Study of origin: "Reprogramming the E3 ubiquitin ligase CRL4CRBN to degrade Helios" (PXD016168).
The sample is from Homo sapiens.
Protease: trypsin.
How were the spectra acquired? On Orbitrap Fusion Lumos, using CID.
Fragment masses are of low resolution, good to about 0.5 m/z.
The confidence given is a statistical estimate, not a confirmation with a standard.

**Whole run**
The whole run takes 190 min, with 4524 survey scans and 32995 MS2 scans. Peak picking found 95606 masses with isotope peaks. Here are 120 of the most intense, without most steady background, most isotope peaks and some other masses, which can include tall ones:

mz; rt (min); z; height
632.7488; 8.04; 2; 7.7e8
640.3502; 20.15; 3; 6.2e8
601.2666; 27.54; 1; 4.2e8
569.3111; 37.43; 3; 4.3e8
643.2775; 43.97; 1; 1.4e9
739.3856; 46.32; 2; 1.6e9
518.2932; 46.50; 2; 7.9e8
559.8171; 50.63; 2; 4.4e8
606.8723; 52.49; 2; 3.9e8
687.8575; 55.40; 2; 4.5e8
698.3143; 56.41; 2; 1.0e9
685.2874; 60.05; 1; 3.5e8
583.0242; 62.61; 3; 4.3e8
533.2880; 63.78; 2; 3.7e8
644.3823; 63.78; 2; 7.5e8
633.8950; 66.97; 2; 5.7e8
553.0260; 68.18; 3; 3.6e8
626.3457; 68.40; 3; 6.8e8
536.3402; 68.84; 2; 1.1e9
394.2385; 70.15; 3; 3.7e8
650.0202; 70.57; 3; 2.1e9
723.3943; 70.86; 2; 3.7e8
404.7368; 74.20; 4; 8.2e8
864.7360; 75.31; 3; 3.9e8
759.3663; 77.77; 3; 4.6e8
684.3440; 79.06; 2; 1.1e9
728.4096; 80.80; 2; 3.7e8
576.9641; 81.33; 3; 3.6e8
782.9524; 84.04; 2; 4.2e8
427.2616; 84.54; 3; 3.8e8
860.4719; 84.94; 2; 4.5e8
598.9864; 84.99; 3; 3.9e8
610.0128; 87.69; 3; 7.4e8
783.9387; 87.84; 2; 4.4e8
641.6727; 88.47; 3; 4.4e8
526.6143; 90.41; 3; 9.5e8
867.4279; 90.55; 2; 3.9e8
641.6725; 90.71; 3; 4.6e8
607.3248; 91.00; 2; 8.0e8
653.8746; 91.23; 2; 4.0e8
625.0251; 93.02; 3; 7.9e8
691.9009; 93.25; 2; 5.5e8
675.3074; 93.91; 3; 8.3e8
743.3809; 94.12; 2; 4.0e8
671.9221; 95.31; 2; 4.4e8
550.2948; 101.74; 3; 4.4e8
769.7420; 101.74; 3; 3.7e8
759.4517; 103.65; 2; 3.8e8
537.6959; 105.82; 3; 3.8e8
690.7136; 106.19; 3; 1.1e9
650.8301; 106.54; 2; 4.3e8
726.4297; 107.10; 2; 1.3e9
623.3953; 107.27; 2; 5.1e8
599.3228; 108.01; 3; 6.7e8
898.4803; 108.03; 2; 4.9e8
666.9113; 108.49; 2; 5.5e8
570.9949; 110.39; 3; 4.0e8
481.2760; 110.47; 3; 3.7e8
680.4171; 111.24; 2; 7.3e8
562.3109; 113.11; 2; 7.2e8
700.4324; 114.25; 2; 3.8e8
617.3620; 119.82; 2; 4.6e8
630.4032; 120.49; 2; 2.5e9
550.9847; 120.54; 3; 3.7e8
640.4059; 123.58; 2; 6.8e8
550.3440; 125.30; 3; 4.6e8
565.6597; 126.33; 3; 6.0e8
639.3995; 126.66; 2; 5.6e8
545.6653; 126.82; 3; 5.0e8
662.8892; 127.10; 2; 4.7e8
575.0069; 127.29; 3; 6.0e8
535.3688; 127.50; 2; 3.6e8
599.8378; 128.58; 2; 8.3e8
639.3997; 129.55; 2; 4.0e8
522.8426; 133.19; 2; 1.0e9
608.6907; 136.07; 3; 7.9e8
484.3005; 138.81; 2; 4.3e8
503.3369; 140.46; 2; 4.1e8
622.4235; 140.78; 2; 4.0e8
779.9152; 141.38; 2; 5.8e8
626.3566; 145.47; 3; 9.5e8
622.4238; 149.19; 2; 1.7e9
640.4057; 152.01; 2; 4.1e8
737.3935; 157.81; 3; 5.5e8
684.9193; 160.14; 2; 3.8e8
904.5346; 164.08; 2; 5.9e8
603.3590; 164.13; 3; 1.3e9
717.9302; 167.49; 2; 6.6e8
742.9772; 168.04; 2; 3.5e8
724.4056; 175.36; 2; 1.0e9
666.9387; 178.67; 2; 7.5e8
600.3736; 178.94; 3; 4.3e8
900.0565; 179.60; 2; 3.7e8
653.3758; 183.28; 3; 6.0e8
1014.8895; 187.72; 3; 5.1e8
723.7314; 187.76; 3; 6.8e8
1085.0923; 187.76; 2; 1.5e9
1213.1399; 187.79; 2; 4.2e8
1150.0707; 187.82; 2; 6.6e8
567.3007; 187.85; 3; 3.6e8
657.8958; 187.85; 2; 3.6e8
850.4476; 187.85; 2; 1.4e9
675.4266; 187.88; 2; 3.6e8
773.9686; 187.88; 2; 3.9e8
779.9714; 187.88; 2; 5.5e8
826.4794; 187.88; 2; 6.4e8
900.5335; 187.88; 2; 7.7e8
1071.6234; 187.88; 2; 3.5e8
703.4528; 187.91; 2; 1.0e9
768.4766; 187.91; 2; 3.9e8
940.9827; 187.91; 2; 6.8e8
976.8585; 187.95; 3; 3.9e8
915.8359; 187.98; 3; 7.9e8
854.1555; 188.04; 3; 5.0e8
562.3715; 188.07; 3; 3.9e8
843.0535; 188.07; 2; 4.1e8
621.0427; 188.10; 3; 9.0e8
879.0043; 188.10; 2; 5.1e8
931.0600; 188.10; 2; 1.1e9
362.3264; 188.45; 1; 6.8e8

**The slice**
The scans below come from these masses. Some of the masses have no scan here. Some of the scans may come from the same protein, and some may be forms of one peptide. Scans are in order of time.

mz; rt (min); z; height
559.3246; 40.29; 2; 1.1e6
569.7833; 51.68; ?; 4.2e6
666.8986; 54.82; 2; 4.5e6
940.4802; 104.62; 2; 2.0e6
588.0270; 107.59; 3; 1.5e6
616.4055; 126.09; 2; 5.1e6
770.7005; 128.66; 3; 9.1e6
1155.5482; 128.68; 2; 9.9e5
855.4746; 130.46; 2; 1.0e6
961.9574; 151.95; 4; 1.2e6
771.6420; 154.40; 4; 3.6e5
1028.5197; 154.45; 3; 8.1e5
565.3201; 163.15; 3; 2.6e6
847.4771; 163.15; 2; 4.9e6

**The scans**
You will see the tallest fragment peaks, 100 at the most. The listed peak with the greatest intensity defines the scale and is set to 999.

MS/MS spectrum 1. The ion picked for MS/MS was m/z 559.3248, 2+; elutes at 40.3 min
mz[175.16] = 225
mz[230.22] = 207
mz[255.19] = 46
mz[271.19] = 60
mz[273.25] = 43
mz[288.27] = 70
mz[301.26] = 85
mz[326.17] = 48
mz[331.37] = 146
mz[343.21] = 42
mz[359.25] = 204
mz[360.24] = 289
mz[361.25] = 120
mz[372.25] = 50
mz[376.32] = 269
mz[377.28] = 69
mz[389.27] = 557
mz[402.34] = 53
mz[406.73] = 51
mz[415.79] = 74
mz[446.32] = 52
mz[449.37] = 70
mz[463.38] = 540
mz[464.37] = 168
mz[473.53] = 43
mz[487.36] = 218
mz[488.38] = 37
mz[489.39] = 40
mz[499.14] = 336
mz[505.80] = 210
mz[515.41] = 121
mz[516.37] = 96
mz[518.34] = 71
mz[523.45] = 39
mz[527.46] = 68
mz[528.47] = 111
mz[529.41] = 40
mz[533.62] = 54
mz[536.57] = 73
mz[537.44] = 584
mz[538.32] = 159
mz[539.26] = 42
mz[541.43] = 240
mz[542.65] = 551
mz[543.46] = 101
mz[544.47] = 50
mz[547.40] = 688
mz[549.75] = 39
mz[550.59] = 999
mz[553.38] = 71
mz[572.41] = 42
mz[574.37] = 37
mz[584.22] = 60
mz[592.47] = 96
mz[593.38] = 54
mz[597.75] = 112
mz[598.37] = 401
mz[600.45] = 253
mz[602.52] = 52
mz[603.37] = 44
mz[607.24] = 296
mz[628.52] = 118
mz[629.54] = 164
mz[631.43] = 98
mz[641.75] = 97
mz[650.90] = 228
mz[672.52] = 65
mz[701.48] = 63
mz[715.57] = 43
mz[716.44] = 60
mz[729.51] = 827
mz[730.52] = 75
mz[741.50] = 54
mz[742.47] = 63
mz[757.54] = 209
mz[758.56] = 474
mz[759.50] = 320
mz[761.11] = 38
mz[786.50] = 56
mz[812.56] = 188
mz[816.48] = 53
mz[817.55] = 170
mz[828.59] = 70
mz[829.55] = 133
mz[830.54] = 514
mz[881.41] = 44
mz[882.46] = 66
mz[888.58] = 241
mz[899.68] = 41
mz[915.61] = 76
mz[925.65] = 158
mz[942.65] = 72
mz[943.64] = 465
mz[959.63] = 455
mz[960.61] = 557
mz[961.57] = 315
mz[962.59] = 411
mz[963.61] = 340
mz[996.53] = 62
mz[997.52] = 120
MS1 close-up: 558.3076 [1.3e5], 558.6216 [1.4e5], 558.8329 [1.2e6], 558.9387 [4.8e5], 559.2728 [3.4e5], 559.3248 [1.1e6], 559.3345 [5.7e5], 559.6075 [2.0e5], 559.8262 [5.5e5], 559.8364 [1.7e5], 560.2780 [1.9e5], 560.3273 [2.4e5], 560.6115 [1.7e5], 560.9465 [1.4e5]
Ions assigned:
175.16  y1
288.27  y2
331.37  a1
359.25  b1
389.27  y3
487.36  b2
488.38  b2 isotope
518.34  y4
550.59  prec-H2O 2+
572.41  a3
600.45  b3
631.43  y5
701.48  a4
729.51  b4
730.52  b4 isotope
741.50  y6-H2O
742.47  y6-NH3
759.50  y6
812.56  b5-H2O
830.54  b5
915.61  a6
925.65  b6-H2O
943.64  b6
Rank 1: (tmt)-EQLETLR [90%]; else (tmt)-EQIETLR [10%]
I/L variants: identical fragment masses.
From: Condensin-2 complex subunit H2 (NCAPH2, Q6IBW4) (or a close relative)

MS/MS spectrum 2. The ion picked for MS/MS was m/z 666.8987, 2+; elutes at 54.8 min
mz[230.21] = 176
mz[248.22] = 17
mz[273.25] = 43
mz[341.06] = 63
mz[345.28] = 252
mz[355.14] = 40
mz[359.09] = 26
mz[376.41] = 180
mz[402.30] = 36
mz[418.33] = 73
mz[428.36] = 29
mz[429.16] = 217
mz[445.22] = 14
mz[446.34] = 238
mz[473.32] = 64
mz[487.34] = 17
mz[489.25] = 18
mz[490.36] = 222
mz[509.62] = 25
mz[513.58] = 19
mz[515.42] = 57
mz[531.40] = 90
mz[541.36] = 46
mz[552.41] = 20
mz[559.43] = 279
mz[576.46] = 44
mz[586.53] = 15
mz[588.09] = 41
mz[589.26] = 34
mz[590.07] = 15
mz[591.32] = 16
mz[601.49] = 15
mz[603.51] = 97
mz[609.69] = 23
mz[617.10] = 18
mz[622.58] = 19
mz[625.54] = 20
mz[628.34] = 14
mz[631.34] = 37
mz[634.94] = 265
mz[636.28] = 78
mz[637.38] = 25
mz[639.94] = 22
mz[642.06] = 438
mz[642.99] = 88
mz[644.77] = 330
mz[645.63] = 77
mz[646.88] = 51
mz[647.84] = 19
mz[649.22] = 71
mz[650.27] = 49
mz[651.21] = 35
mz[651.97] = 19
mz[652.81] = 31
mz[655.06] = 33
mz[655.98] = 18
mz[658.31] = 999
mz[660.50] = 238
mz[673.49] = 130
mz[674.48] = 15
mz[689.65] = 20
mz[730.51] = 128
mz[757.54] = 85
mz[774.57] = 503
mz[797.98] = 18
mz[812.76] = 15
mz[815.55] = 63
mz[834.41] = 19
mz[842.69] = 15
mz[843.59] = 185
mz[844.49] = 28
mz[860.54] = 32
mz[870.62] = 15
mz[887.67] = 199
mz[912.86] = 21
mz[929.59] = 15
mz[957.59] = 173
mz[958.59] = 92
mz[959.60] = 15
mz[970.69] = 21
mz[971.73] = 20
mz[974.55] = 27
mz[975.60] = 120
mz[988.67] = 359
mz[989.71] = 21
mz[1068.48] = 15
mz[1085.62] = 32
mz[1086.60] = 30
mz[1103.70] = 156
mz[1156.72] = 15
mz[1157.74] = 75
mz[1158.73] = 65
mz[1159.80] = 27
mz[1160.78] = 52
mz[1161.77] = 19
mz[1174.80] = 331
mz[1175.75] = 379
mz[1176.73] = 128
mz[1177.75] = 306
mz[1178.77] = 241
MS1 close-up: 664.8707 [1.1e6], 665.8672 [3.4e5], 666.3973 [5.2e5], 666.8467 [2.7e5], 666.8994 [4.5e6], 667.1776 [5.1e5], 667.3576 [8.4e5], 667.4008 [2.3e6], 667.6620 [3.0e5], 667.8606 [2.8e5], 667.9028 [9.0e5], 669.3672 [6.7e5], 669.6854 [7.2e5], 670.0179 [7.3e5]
Ions assigned:
345.28  b1
376.41  y1
418.33  a2
428.36  b2-H2O
446.34  b2
473.32  y2-NH3
490.36  y2
531.40  a3
541.36  b3-H2O
559.43  b3
603.51  y3
658.31  prec-H2O 2+
660.50  y4
673.49  b4
674.48  b4 isotope
730.51  b5
757.54  y5-NH3
774.57  y5
815.55  a6
843.59  b6
844.49  b6 isotope
887.67  y6
957.59  b7
958.59  b7 isotope
970.69  y7-H2O
988.67  y7
989.71  y7 isotope
Rank 1: (tmt)-DTINGLNK(tmt) [99%]
From: Peptide-N(4)-(N-acetyl-beta-glucosaminyl)asparagine amidase (NGLY1, Q96IV0)

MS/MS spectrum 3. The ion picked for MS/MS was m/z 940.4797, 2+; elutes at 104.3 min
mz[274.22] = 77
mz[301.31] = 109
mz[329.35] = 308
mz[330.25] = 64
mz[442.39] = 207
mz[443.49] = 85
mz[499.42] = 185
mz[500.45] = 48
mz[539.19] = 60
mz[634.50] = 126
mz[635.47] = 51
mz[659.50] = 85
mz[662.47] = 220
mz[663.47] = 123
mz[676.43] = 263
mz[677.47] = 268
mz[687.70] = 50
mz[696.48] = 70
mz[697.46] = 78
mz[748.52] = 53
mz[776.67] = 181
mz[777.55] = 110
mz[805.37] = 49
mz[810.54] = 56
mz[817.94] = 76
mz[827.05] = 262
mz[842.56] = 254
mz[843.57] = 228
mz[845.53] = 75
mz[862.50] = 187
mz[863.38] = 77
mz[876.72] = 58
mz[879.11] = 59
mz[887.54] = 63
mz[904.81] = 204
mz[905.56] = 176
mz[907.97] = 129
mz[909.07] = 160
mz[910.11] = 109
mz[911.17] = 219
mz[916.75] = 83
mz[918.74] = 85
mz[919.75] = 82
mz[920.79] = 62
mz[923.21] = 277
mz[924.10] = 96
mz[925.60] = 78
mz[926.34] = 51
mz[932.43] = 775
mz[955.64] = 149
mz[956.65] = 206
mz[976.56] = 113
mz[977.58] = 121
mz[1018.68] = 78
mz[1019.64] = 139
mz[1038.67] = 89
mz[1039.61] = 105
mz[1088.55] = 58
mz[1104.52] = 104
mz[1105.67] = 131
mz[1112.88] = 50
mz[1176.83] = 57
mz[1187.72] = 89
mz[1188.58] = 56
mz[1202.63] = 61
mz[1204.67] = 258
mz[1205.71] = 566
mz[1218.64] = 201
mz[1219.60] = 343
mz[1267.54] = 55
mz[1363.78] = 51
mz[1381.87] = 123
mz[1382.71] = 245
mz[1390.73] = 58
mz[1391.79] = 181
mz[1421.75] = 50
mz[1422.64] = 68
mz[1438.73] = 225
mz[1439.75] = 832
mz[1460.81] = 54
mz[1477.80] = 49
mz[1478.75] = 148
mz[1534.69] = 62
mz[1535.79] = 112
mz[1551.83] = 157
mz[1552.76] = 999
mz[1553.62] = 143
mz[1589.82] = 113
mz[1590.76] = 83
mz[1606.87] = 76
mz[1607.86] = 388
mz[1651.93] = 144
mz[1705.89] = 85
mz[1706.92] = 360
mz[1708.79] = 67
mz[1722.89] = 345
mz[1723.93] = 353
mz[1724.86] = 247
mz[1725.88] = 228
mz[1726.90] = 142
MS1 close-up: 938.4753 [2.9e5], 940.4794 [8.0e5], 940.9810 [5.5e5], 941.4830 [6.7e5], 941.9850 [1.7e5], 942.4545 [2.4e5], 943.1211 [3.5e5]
Ions assigned:
274.22  y2
301.31  a1
329.35  b1
442.39  b2
443.49  b2 isotope
499.42  b3
500.45  b3 isotope
634.50  a4
662.47  b4
663.47  b4 isotope
676.43  y5
748.52  a5
776.67  y13 2+ or b5
805.37  y6
845.53  y7-NH3
862.50  y7
863.38  y7 isotope
876.72  a6
887.54  b6-NH3
932.43  prec-NH3 2+
976.56  y8
1018.68  b7
1104.52  y9
1187.72  b9-NH3
1188.58  b9-NH3 isotope
1204.67  b9
1218.64  y10
1363.78  y11-H2O
1390.73  b10
1421.75  y12-NH3
1438.73  y12
1460.81  b11-NH3
1477.80  b11
1534.69  y13-NH3
1551.83  y13
1589.82  b12-NH3
1590.76  b12-NH3 isotope
1606.87  b12
1705.89  b13
Rank 1: (tmt)-VLGYNQNGEWSEVR [99%]
From: Tyrosine-protein kinase ABL2 (ABL2, P42684)

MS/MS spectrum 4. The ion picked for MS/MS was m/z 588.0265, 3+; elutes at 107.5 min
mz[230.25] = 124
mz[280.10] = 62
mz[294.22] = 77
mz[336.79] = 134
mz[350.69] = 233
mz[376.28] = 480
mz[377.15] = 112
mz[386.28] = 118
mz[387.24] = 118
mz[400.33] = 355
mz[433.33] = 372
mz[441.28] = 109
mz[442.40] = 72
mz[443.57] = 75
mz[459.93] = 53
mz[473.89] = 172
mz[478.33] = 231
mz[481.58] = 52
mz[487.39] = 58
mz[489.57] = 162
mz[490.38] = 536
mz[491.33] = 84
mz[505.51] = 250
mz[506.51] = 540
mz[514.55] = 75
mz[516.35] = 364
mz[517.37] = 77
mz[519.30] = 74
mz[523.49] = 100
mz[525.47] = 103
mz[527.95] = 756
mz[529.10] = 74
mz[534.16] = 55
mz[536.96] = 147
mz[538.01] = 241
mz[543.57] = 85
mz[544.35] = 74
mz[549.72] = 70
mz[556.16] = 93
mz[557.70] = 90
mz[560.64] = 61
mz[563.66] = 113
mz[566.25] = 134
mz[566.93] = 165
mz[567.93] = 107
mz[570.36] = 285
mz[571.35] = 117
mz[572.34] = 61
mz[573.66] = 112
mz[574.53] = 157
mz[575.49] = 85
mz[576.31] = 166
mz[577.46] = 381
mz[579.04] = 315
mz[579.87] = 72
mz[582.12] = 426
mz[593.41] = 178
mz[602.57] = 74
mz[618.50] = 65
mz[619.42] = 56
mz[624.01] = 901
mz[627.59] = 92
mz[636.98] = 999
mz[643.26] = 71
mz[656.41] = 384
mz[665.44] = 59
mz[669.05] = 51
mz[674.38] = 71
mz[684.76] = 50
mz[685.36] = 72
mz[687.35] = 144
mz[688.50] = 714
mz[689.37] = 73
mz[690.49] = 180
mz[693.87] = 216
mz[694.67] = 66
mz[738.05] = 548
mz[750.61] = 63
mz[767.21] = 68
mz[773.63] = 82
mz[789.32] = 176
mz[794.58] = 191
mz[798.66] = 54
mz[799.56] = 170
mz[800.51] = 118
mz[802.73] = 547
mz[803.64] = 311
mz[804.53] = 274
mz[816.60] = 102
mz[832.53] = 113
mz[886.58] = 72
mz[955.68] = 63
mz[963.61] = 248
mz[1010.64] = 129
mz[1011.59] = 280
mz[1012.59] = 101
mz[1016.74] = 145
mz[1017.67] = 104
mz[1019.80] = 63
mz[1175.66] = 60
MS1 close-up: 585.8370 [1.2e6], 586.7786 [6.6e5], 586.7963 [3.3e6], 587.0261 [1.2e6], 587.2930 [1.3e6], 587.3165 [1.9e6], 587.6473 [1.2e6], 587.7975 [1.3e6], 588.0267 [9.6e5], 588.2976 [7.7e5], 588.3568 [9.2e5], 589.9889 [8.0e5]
Ions assigned:
387.24  y3
516.35  y4
517.37  y4 isotope
538.01  b5 2+
557.70  b6-H2O 2+
582.12  prec-H2O 3+
624.01  b7 2+
688.50  y6 or b8 2+
738.05  b9 2+
794.58  b10 2+
799.56  b3 or y7-NH3
816.60  y7
963.61  y8
1175.66  y10
Rank 1: (tmt)-K(tmt)LVFQGDEVLR [99%]
From: GEM-interacting protein (GMIP, Q9P107)

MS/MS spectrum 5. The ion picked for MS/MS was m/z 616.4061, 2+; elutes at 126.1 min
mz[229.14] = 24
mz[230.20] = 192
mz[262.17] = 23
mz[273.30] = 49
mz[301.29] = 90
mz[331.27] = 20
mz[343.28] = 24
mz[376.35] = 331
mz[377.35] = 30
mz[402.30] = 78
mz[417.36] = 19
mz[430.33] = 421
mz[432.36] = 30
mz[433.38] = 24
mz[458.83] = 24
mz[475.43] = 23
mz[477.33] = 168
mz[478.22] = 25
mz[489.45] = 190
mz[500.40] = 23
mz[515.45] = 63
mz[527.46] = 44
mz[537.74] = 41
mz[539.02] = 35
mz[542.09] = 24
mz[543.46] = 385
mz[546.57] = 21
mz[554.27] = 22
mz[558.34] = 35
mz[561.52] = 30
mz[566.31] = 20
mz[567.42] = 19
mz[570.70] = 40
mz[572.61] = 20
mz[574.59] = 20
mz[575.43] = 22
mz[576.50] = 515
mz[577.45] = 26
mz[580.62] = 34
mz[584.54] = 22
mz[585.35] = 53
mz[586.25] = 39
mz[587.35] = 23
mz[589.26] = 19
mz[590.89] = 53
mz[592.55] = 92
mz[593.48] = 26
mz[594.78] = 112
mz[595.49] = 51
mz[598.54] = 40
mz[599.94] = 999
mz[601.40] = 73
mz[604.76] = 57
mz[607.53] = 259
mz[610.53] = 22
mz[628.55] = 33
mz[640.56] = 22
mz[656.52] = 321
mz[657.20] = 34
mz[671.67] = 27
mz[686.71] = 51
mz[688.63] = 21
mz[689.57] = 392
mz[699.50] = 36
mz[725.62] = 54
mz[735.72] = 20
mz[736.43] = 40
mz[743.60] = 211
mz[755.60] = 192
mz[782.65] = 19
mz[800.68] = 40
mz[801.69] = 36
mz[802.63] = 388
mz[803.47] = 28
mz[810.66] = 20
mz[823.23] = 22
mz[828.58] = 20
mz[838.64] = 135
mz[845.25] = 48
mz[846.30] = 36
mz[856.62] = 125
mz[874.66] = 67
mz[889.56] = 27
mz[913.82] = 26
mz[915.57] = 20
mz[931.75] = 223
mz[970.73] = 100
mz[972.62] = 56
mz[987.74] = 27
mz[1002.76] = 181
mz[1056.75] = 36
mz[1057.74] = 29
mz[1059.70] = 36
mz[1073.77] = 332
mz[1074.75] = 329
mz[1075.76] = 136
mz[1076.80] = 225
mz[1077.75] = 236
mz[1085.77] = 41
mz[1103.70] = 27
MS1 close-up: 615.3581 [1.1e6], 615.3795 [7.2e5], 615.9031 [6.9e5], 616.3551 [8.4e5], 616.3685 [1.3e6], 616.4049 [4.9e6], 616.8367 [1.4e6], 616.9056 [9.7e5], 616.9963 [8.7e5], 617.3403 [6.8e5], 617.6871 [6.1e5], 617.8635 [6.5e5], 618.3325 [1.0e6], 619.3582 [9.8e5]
Ions assigned:
273.30  a1
301.29  b1
376.35  y1
377.35  y1 isotope
402.30  a2
430.33  b2
489.45  y2
515.45  a3
543.46  b3
576.50  y3
577.45  y3 isotope
607.53  prec-H2O 2+
628.55  a4
656.52  b4
689.57  y4
725.62  b5-H2O
743.60  b5
802.63  y5
803.47  y5 isotope
838.64  b6-H2O
856.62  b6
931.75  y6
Rank 1: (tmt)-AELLSLK(tmt) [99%]
From: Nuclear factor interleukin-3-regulated protein (NFIL3, Q16649)

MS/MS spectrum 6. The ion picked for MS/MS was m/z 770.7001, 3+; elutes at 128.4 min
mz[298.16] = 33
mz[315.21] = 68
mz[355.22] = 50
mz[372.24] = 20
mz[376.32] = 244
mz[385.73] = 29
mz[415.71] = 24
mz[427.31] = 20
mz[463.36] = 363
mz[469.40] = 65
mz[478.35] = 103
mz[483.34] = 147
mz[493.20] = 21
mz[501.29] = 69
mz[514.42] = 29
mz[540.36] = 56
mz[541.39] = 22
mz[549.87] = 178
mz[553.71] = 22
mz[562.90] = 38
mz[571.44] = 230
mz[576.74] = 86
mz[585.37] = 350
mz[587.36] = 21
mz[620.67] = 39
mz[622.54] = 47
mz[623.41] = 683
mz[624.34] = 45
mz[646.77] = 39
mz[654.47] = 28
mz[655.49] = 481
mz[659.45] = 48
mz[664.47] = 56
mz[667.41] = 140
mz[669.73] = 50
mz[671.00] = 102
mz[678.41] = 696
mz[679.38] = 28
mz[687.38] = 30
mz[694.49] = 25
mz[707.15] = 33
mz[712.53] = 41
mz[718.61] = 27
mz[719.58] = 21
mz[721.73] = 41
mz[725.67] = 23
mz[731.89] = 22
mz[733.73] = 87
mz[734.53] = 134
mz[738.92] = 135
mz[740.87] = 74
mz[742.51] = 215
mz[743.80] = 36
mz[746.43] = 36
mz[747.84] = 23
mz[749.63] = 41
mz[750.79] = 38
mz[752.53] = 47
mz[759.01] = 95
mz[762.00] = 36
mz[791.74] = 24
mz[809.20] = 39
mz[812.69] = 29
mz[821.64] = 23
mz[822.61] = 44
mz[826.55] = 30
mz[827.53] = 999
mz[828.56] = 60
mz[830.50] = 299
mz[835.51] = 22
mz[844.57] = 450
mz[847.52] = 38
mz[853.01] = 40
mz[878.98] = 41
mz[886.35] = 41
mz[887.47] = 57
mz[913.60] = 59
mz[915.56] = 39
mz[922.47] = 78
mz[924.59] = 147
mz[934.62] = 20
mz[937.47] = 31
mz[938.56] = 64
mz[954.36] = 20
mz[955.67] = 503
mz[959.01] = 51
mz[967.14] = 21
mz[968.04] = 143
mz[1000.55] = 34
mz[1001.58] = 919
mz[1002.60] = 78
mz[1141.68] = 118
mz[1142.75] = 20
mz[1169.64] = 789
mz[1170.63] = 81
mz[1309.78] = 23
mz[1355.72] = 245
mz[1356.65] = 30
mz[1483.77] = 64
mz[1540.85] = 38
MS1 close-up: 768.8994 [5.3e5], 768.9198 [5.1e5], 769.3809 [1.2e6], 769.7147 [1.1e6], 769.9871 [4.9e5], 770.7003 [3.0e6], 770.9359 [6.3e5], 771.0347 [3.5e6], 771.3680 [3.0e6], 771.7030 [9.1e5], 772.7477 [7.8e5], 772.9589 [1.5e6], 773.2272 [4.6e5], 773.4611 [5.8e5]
Ions assigned:
376.32  y1
463.36  y2
478.35  y6 2+
549.87  b8 2+
571.44  y7 2+
585.37  b9 2+
623.41  y3
624.34  y3 isotope
655.49  y9 2+
667.41  b4
678.41  b10 2+
712.53  y10 2+
733.73  b11-H2O 2+
742.51  b11 2+
752.53  y4-H2O
822.61  y12 2+
827.53  y5
828.56  y5 isotope
830.50  b5
844.57  b13 2+
887.47  b6
924.59  b14 2+
938.56  y6-NH3
955.67  y6
968.04  b15 2+
1001.58  b7
1002.60  b7 isotope
1141.68  y7
1142.75  y7 isotope
1169.64  b9
1170.63  b9 isotope
1309.78  y9
1355.72  b10
1356.65  b10 isotope
1483.77  b11
1540.85  b12
Rank 1: (tmt)-GC(cam)GYYGNPAWQGFC(cam)SK(tmt) [99%]
From: Rab5 GDP/GTP exchange factor (RABGEF1, Q9UJ41)

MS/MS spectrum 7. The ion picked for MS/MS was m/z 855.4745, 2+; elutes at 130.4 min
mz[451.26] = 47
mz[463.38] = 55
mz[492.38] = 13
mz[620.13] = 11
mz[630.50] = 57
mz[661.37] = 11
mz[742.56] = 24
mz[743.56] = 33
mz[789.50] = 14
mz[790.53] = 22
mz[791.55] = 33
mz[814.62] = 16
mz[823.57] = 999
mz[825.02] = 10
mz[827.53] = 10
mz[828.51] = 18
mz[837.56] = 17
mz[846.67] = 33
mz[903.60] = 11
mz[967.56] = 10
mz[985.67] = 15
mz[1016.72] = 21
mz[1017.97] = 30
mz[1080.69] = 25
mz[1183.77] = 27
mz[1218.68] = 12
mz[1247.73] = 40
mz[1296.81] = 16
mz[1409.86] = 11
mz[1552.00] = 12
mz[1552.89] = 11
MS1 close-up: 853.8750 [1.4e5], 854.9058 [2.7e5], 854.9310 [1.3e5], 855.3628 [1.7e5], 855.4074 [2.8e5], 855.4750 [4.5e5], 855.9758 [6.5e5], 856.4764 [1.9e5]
Ions assigned:
463.38  y2
630.50  b4
743.56  b5
846.67  prec-H2O 2+
985.67  b7
1080.69  y7
1247.73  b9
Rank 1: (tmt)-AITDIIEM(ox)DSK(tmt) [90%]
From: Rab5 GDP/GTP exchange factor (RABGEF1, Q9UJ41)

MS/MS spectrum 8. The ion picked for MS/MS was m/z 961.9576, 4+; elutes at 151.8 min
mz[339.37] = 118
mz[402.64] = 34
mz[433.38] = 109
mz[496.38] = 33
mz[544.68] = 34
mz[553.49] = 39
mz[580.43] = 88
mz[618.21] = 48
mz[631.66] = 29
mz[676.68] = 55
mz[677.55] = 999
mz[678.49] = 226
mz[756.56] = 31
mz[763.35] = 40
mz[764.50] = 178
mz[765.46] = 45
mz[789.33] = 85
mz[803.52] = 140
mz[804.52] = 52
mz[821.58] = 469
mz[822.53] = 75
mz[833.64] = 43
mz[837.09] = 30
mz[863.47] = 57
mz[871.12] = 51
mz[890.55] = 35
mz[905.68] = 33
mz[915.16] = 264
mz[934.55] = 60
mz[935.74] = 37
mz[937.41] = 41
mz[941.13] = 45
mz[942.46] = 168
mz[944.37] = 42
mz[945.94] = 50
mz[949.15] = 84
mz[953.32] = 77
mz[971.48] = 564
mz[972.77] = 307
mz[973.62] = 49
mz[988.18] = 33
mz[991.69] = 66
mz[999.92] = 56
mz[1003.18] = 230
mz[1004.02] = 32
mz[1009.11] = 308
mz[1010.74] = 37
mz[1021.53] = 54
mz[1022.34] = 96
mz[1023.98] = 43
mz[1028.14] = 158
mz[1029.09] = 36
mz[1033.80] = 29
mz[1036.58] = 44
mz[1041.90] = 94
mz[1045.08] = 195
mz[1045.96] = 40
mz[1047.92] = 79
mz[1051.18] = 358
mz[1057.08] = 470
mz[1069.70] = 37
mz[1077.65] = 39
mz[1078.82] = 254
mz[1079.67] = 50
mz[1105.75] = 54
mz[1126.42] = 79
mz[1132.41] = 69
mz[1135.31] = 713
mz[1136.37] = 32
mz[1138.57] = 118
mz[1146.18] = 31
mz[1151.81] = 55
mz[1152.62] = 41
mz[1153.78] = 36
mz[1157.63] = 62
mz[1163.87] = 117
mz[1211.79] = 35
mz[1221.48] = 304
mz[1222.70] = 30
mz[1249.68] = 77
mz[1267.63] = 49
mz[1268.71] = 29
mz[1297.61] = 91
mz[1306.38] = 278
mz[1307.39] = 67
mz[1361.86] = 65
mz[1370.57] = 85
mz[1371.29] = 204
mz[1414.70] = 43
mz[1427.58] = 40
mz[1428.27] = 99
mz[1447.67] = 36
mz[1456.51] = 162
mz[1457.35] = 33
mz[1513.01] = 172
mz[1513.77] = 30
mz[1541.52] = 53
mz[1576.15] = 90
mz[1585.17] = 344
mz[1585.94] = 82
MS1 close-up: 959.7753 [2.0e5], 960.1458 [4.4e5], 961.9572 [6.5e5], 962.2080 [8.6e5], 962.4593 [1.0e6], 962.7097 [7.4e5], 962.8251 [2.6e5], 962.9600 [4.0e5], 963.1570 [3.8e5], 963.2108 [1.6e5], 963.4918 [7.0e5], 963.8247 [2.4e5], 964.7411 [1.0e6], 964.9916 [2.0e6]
Ions assigned:
339.37  y4 2+
433.38  y2
580.43  y3
677.55  y4
678.49  y4 isotope
764.50  y5
765.46  y5 isotope
789.33  y14 2+
803.52  y6-H2O
821.58  y6
822.53  y6 isotope
863.47  b7
915.16  b15 2+
934.55  y7
935.74  y7 isotope
972.77  b16 2+
991.69  y8
1009.11  y18 2+
1105.75  y9
1135.31  b19 2+
1151.81  y20 2+
1163.87  b20 2+
1221.48  b21 2+
1267.63  b11
1268.71  b11 isotope
1306.38  b23 2+
1370.57  b24 2+
1414.70  b12
1456.51  b26 2+
1513.01  b27 2+
1576.15  b29-H2O 2+ or b29-NH3 2+
1585.17  b29 2+
Rank 1: (tmt)-ASSTGTESSDDFEERDPDLGDGLENGLGSPFGK(tmt) [99%]
From: GEM-interacting protein (GMIP, Q9P107)

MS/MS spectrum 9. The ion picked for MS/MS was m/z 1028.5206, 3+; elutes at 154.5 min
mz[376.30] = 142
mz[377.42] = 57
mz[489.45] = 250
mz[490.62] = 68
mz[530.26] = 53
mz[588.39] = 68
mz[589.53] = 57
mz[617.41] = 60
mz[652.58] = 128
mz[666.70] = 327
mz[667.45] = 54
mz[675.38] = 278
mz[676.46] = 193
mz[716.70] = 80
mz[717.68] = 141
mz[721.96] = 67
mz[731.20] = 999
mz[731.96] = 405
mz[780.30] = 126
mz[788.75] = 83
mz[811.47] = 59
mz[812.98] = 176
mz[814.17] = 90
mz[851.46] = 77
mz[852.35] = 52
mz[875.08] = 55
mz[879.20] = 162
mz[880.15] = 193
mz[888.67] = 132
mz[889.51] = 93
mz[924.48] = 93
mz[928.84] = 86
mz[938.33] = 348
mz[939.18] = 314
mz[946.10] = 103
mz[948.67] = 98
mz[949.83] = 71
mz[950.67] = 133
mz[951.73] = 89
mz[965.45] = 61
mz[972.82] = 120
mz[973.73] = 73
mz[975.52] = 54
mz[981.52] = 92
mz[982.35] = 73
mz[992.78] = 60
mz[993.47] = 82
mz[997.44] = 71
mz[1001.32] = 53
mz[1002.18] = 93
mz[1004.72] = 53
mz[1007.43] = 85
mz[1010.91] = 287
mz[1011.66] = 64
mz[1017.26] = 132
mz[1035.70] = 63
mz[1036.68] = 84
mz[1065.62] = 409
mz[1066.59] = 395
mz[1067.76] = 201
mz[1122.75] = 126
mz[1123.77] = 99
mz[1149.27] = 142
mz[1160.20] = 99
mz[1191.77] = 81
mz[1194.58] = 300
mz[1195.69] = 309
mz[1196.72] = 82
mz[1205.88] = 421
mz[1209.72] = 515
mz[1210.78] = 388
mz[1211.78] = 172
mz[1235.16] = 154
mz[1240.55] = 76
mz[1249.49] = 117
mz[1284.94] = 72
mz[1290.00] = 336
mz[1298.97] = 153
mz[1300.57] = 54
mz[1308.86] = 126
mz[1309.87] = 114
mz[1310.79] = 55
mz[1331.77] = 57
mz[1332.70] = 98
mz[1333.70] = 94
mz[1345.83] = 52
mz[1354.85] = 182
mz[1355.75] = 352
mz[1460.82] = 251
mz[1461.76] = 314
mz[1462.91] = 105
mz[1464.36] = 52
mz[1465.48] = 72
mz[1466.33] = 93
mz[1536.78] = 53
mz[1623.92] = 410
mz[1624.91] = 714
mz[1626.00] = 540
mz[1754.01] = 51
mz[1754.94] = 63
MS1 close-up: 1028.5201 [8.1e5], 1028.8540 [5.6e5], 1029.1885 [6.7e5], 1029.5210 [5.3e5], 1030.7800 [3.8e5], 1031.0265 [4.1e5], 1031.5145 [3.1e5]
Ions assigned:
376.30  y1
489.45  y2
490.62  y2 isotope
530.26  b3
588.39  y3
617.41  b4
666.70  b10 2+
675.38  y4
731.20  b11 2+
851.46  b6
852.35  b6 isotope
888.67  b14 2+
938.33  b15 2+
948.67  y6
949.83  y6 isotope
950.67  b7
951.73  b7 isotope
981.52  b16 2+
1035.70  y7
1065.62  b8
1122.75  y8
1123.77  y8 isotope
1191.77  y9-H2O
1194.58  b9
1209.72  y9
1210.78  y9 isotope
1308.86  y10
1309.87  y10 isotope
1331.77  b10
1345.83  b23-H2O 2+
1354.85  b23 2+
1460.82  b11
1623.92  y13
Rank 1: (tmt)-SNVSSFVDEHEPSMVSSSC(cam)ISVIK(tmt) [99%]
From: Nuclear factor interleukin-3-regulated protein (NFIL3, Q16649)

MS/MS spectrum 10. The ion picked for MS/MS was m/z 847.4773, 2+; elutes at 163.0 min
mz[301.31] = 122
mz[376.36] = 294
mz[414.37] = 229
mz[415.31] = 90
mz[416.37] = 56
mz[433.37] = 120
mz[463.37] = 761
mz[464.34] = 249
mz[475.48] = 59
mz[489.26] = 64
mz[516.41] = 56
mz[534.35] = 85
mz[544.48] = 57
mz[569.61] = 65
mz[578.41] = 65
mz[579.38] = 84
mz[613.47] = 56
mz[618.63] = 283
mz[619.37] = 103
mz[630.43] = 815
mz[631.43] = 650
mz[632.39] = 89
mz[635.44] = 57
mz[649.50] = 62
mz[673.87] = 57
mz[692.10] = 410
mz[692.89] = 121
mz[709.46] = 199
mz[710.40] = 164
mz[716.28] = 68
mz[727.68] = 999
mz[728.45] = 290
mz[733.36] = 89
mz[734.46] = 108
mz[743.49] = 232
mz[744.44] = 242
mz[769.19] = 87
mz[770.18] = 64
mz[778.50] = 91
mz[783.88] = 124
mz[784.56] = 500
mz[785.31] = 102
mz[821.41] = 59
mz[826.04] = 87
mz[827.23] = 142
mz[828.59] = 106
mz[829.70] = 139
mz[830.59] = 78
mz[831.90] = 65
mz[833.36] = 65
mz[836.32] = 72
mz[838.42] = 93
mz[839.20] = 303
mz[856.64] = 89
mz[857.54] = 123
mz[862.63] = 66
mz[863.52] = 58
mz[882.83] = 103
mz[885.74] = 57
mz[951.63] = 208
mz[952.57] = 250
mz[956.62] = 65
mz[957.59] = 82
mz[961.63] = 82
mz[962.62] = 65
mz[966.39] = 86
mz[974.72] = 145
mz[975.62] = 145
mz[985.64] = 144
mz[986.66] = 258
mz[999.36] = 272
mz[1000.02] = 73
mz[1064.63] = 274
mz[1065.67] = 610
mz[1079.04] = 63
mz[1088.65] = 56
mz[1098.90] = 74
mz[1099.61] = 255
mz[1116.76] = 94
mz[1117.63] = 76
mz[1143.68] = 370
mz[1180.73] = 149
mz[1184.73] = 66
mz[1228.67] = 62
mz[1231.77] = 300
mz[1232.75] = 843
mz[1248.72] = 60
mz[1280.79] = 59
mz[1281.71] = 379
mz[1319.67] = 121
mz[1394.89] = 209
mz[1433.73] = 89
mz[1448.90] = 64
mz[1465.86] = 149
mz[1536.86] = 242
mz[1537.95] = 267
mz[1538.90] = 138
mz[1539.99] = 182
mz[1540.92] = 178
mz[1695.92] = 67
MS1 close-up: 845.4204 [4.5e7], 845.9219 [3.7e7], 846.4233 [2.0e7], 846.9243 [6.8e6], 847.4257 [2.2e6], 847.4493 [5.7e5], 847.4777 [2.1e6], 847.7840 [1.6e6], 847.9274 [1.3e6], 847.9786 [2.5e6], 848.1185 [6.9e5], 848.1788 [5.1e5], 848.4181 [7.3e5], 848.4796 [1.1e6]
Relative to scan 7, the neutral mass is about 15.99 Da lighter. Recurring here: that scan's b4, b5, b7 and y2. Moved by the same mass: that scan's b9 to 1231.77, y7 to 1064.63.
Ions assigned:
301.31  b1
376.36  y1
414.37  b2
415.31  b2 isotope
463.37  y2
464.34  y2 isotope
578.41  y3
630.43  b4
709.46  y4
743.49  b5
821.41  y5-NH3
828.59  a6
838.42  y5
856.64  b6
951.63  y6
957.59  a7
985.64  b7
1064.63  y7
1088.65  a8
1116.76  b8
1117.63  b8 isotope
1231.77  b9
1280.79  y9
Rank 1: (tmt)-AITDIIEMDSK(tmt) [99%]
From: Rab5 GDP/GTP exchange factor (RABGEF1, Q9UJ41)

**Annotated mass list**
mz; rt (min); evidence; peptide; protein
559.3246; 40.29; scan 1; (tmt)-EQLETLR; NCAPH2 (or a close relative)
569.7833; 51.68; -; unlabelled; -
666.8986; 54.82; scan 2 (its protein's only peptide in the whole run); (tmt)-DTINGLNK(tmt); NGLY1 (rests on one peptide)
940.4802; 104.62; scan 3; (tmt)-VLGYNQNGEWSEVR; ABL2
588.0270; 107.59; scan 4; (tmt)-K(tmt)LVFQGDEVLR; GMIP
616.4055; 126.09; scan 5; (tmt)-AELLSLK(tmt); NFIL3
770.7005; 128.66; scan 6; (tmt)-GC(cam)GYYGNPAWQGFC(cam)SK(tmt); RABGEF1
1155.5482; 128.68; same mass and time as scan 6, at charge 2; (tmt)-GC(cam)GYYGNPAWQGFC(cam)SK(tmt); RABGEF1
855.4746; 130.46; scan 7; (tmt)-AITDIIEM(ox)DSK(tmt); RABGEF1
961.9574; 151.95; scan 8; (tmt)-ASSTGTESSDDFEERDPDLGDGLENGLGSPFGK(tmt); GMIP
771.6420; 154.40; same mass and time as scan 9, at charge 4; (tmt)-SNVSSFVDEHEPSMVSSSC(cam)ISVIK(tmt); NFIL3
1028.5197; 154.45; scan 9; (tmt)-SNVSSFVDEHEPSMVSSSC(cam)ISVIK(tmt); NFIL3
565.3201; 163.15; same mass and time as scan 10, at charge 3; (tmt)-AITDIIEMDSK(tmt); RABGEF1
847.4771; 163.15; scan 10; (tmt)-AITDIIEMDSK(tmt); RABGEF1

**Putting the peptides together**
- Scans 4 and 8: 2 peptides of GEM-interacting protein (GMIP, Q9P107). These scans cover residues 298-308 and 452-484 of its 970 residues.
- Scans 5 and 9: 2 peptides of Nuclear factor interleukin-3-regulated protein (NFIL3, Q16649). These scans cover residues 117-123 and 157-180 of its 462 residues.
- Scans 6, 7 and 10: 2 peptides of Rab5 GDP/GTP exchange factor (RABGEF1, Q9UJ41). These scans cover residues 22-37 and 271-281 of its 491 residues.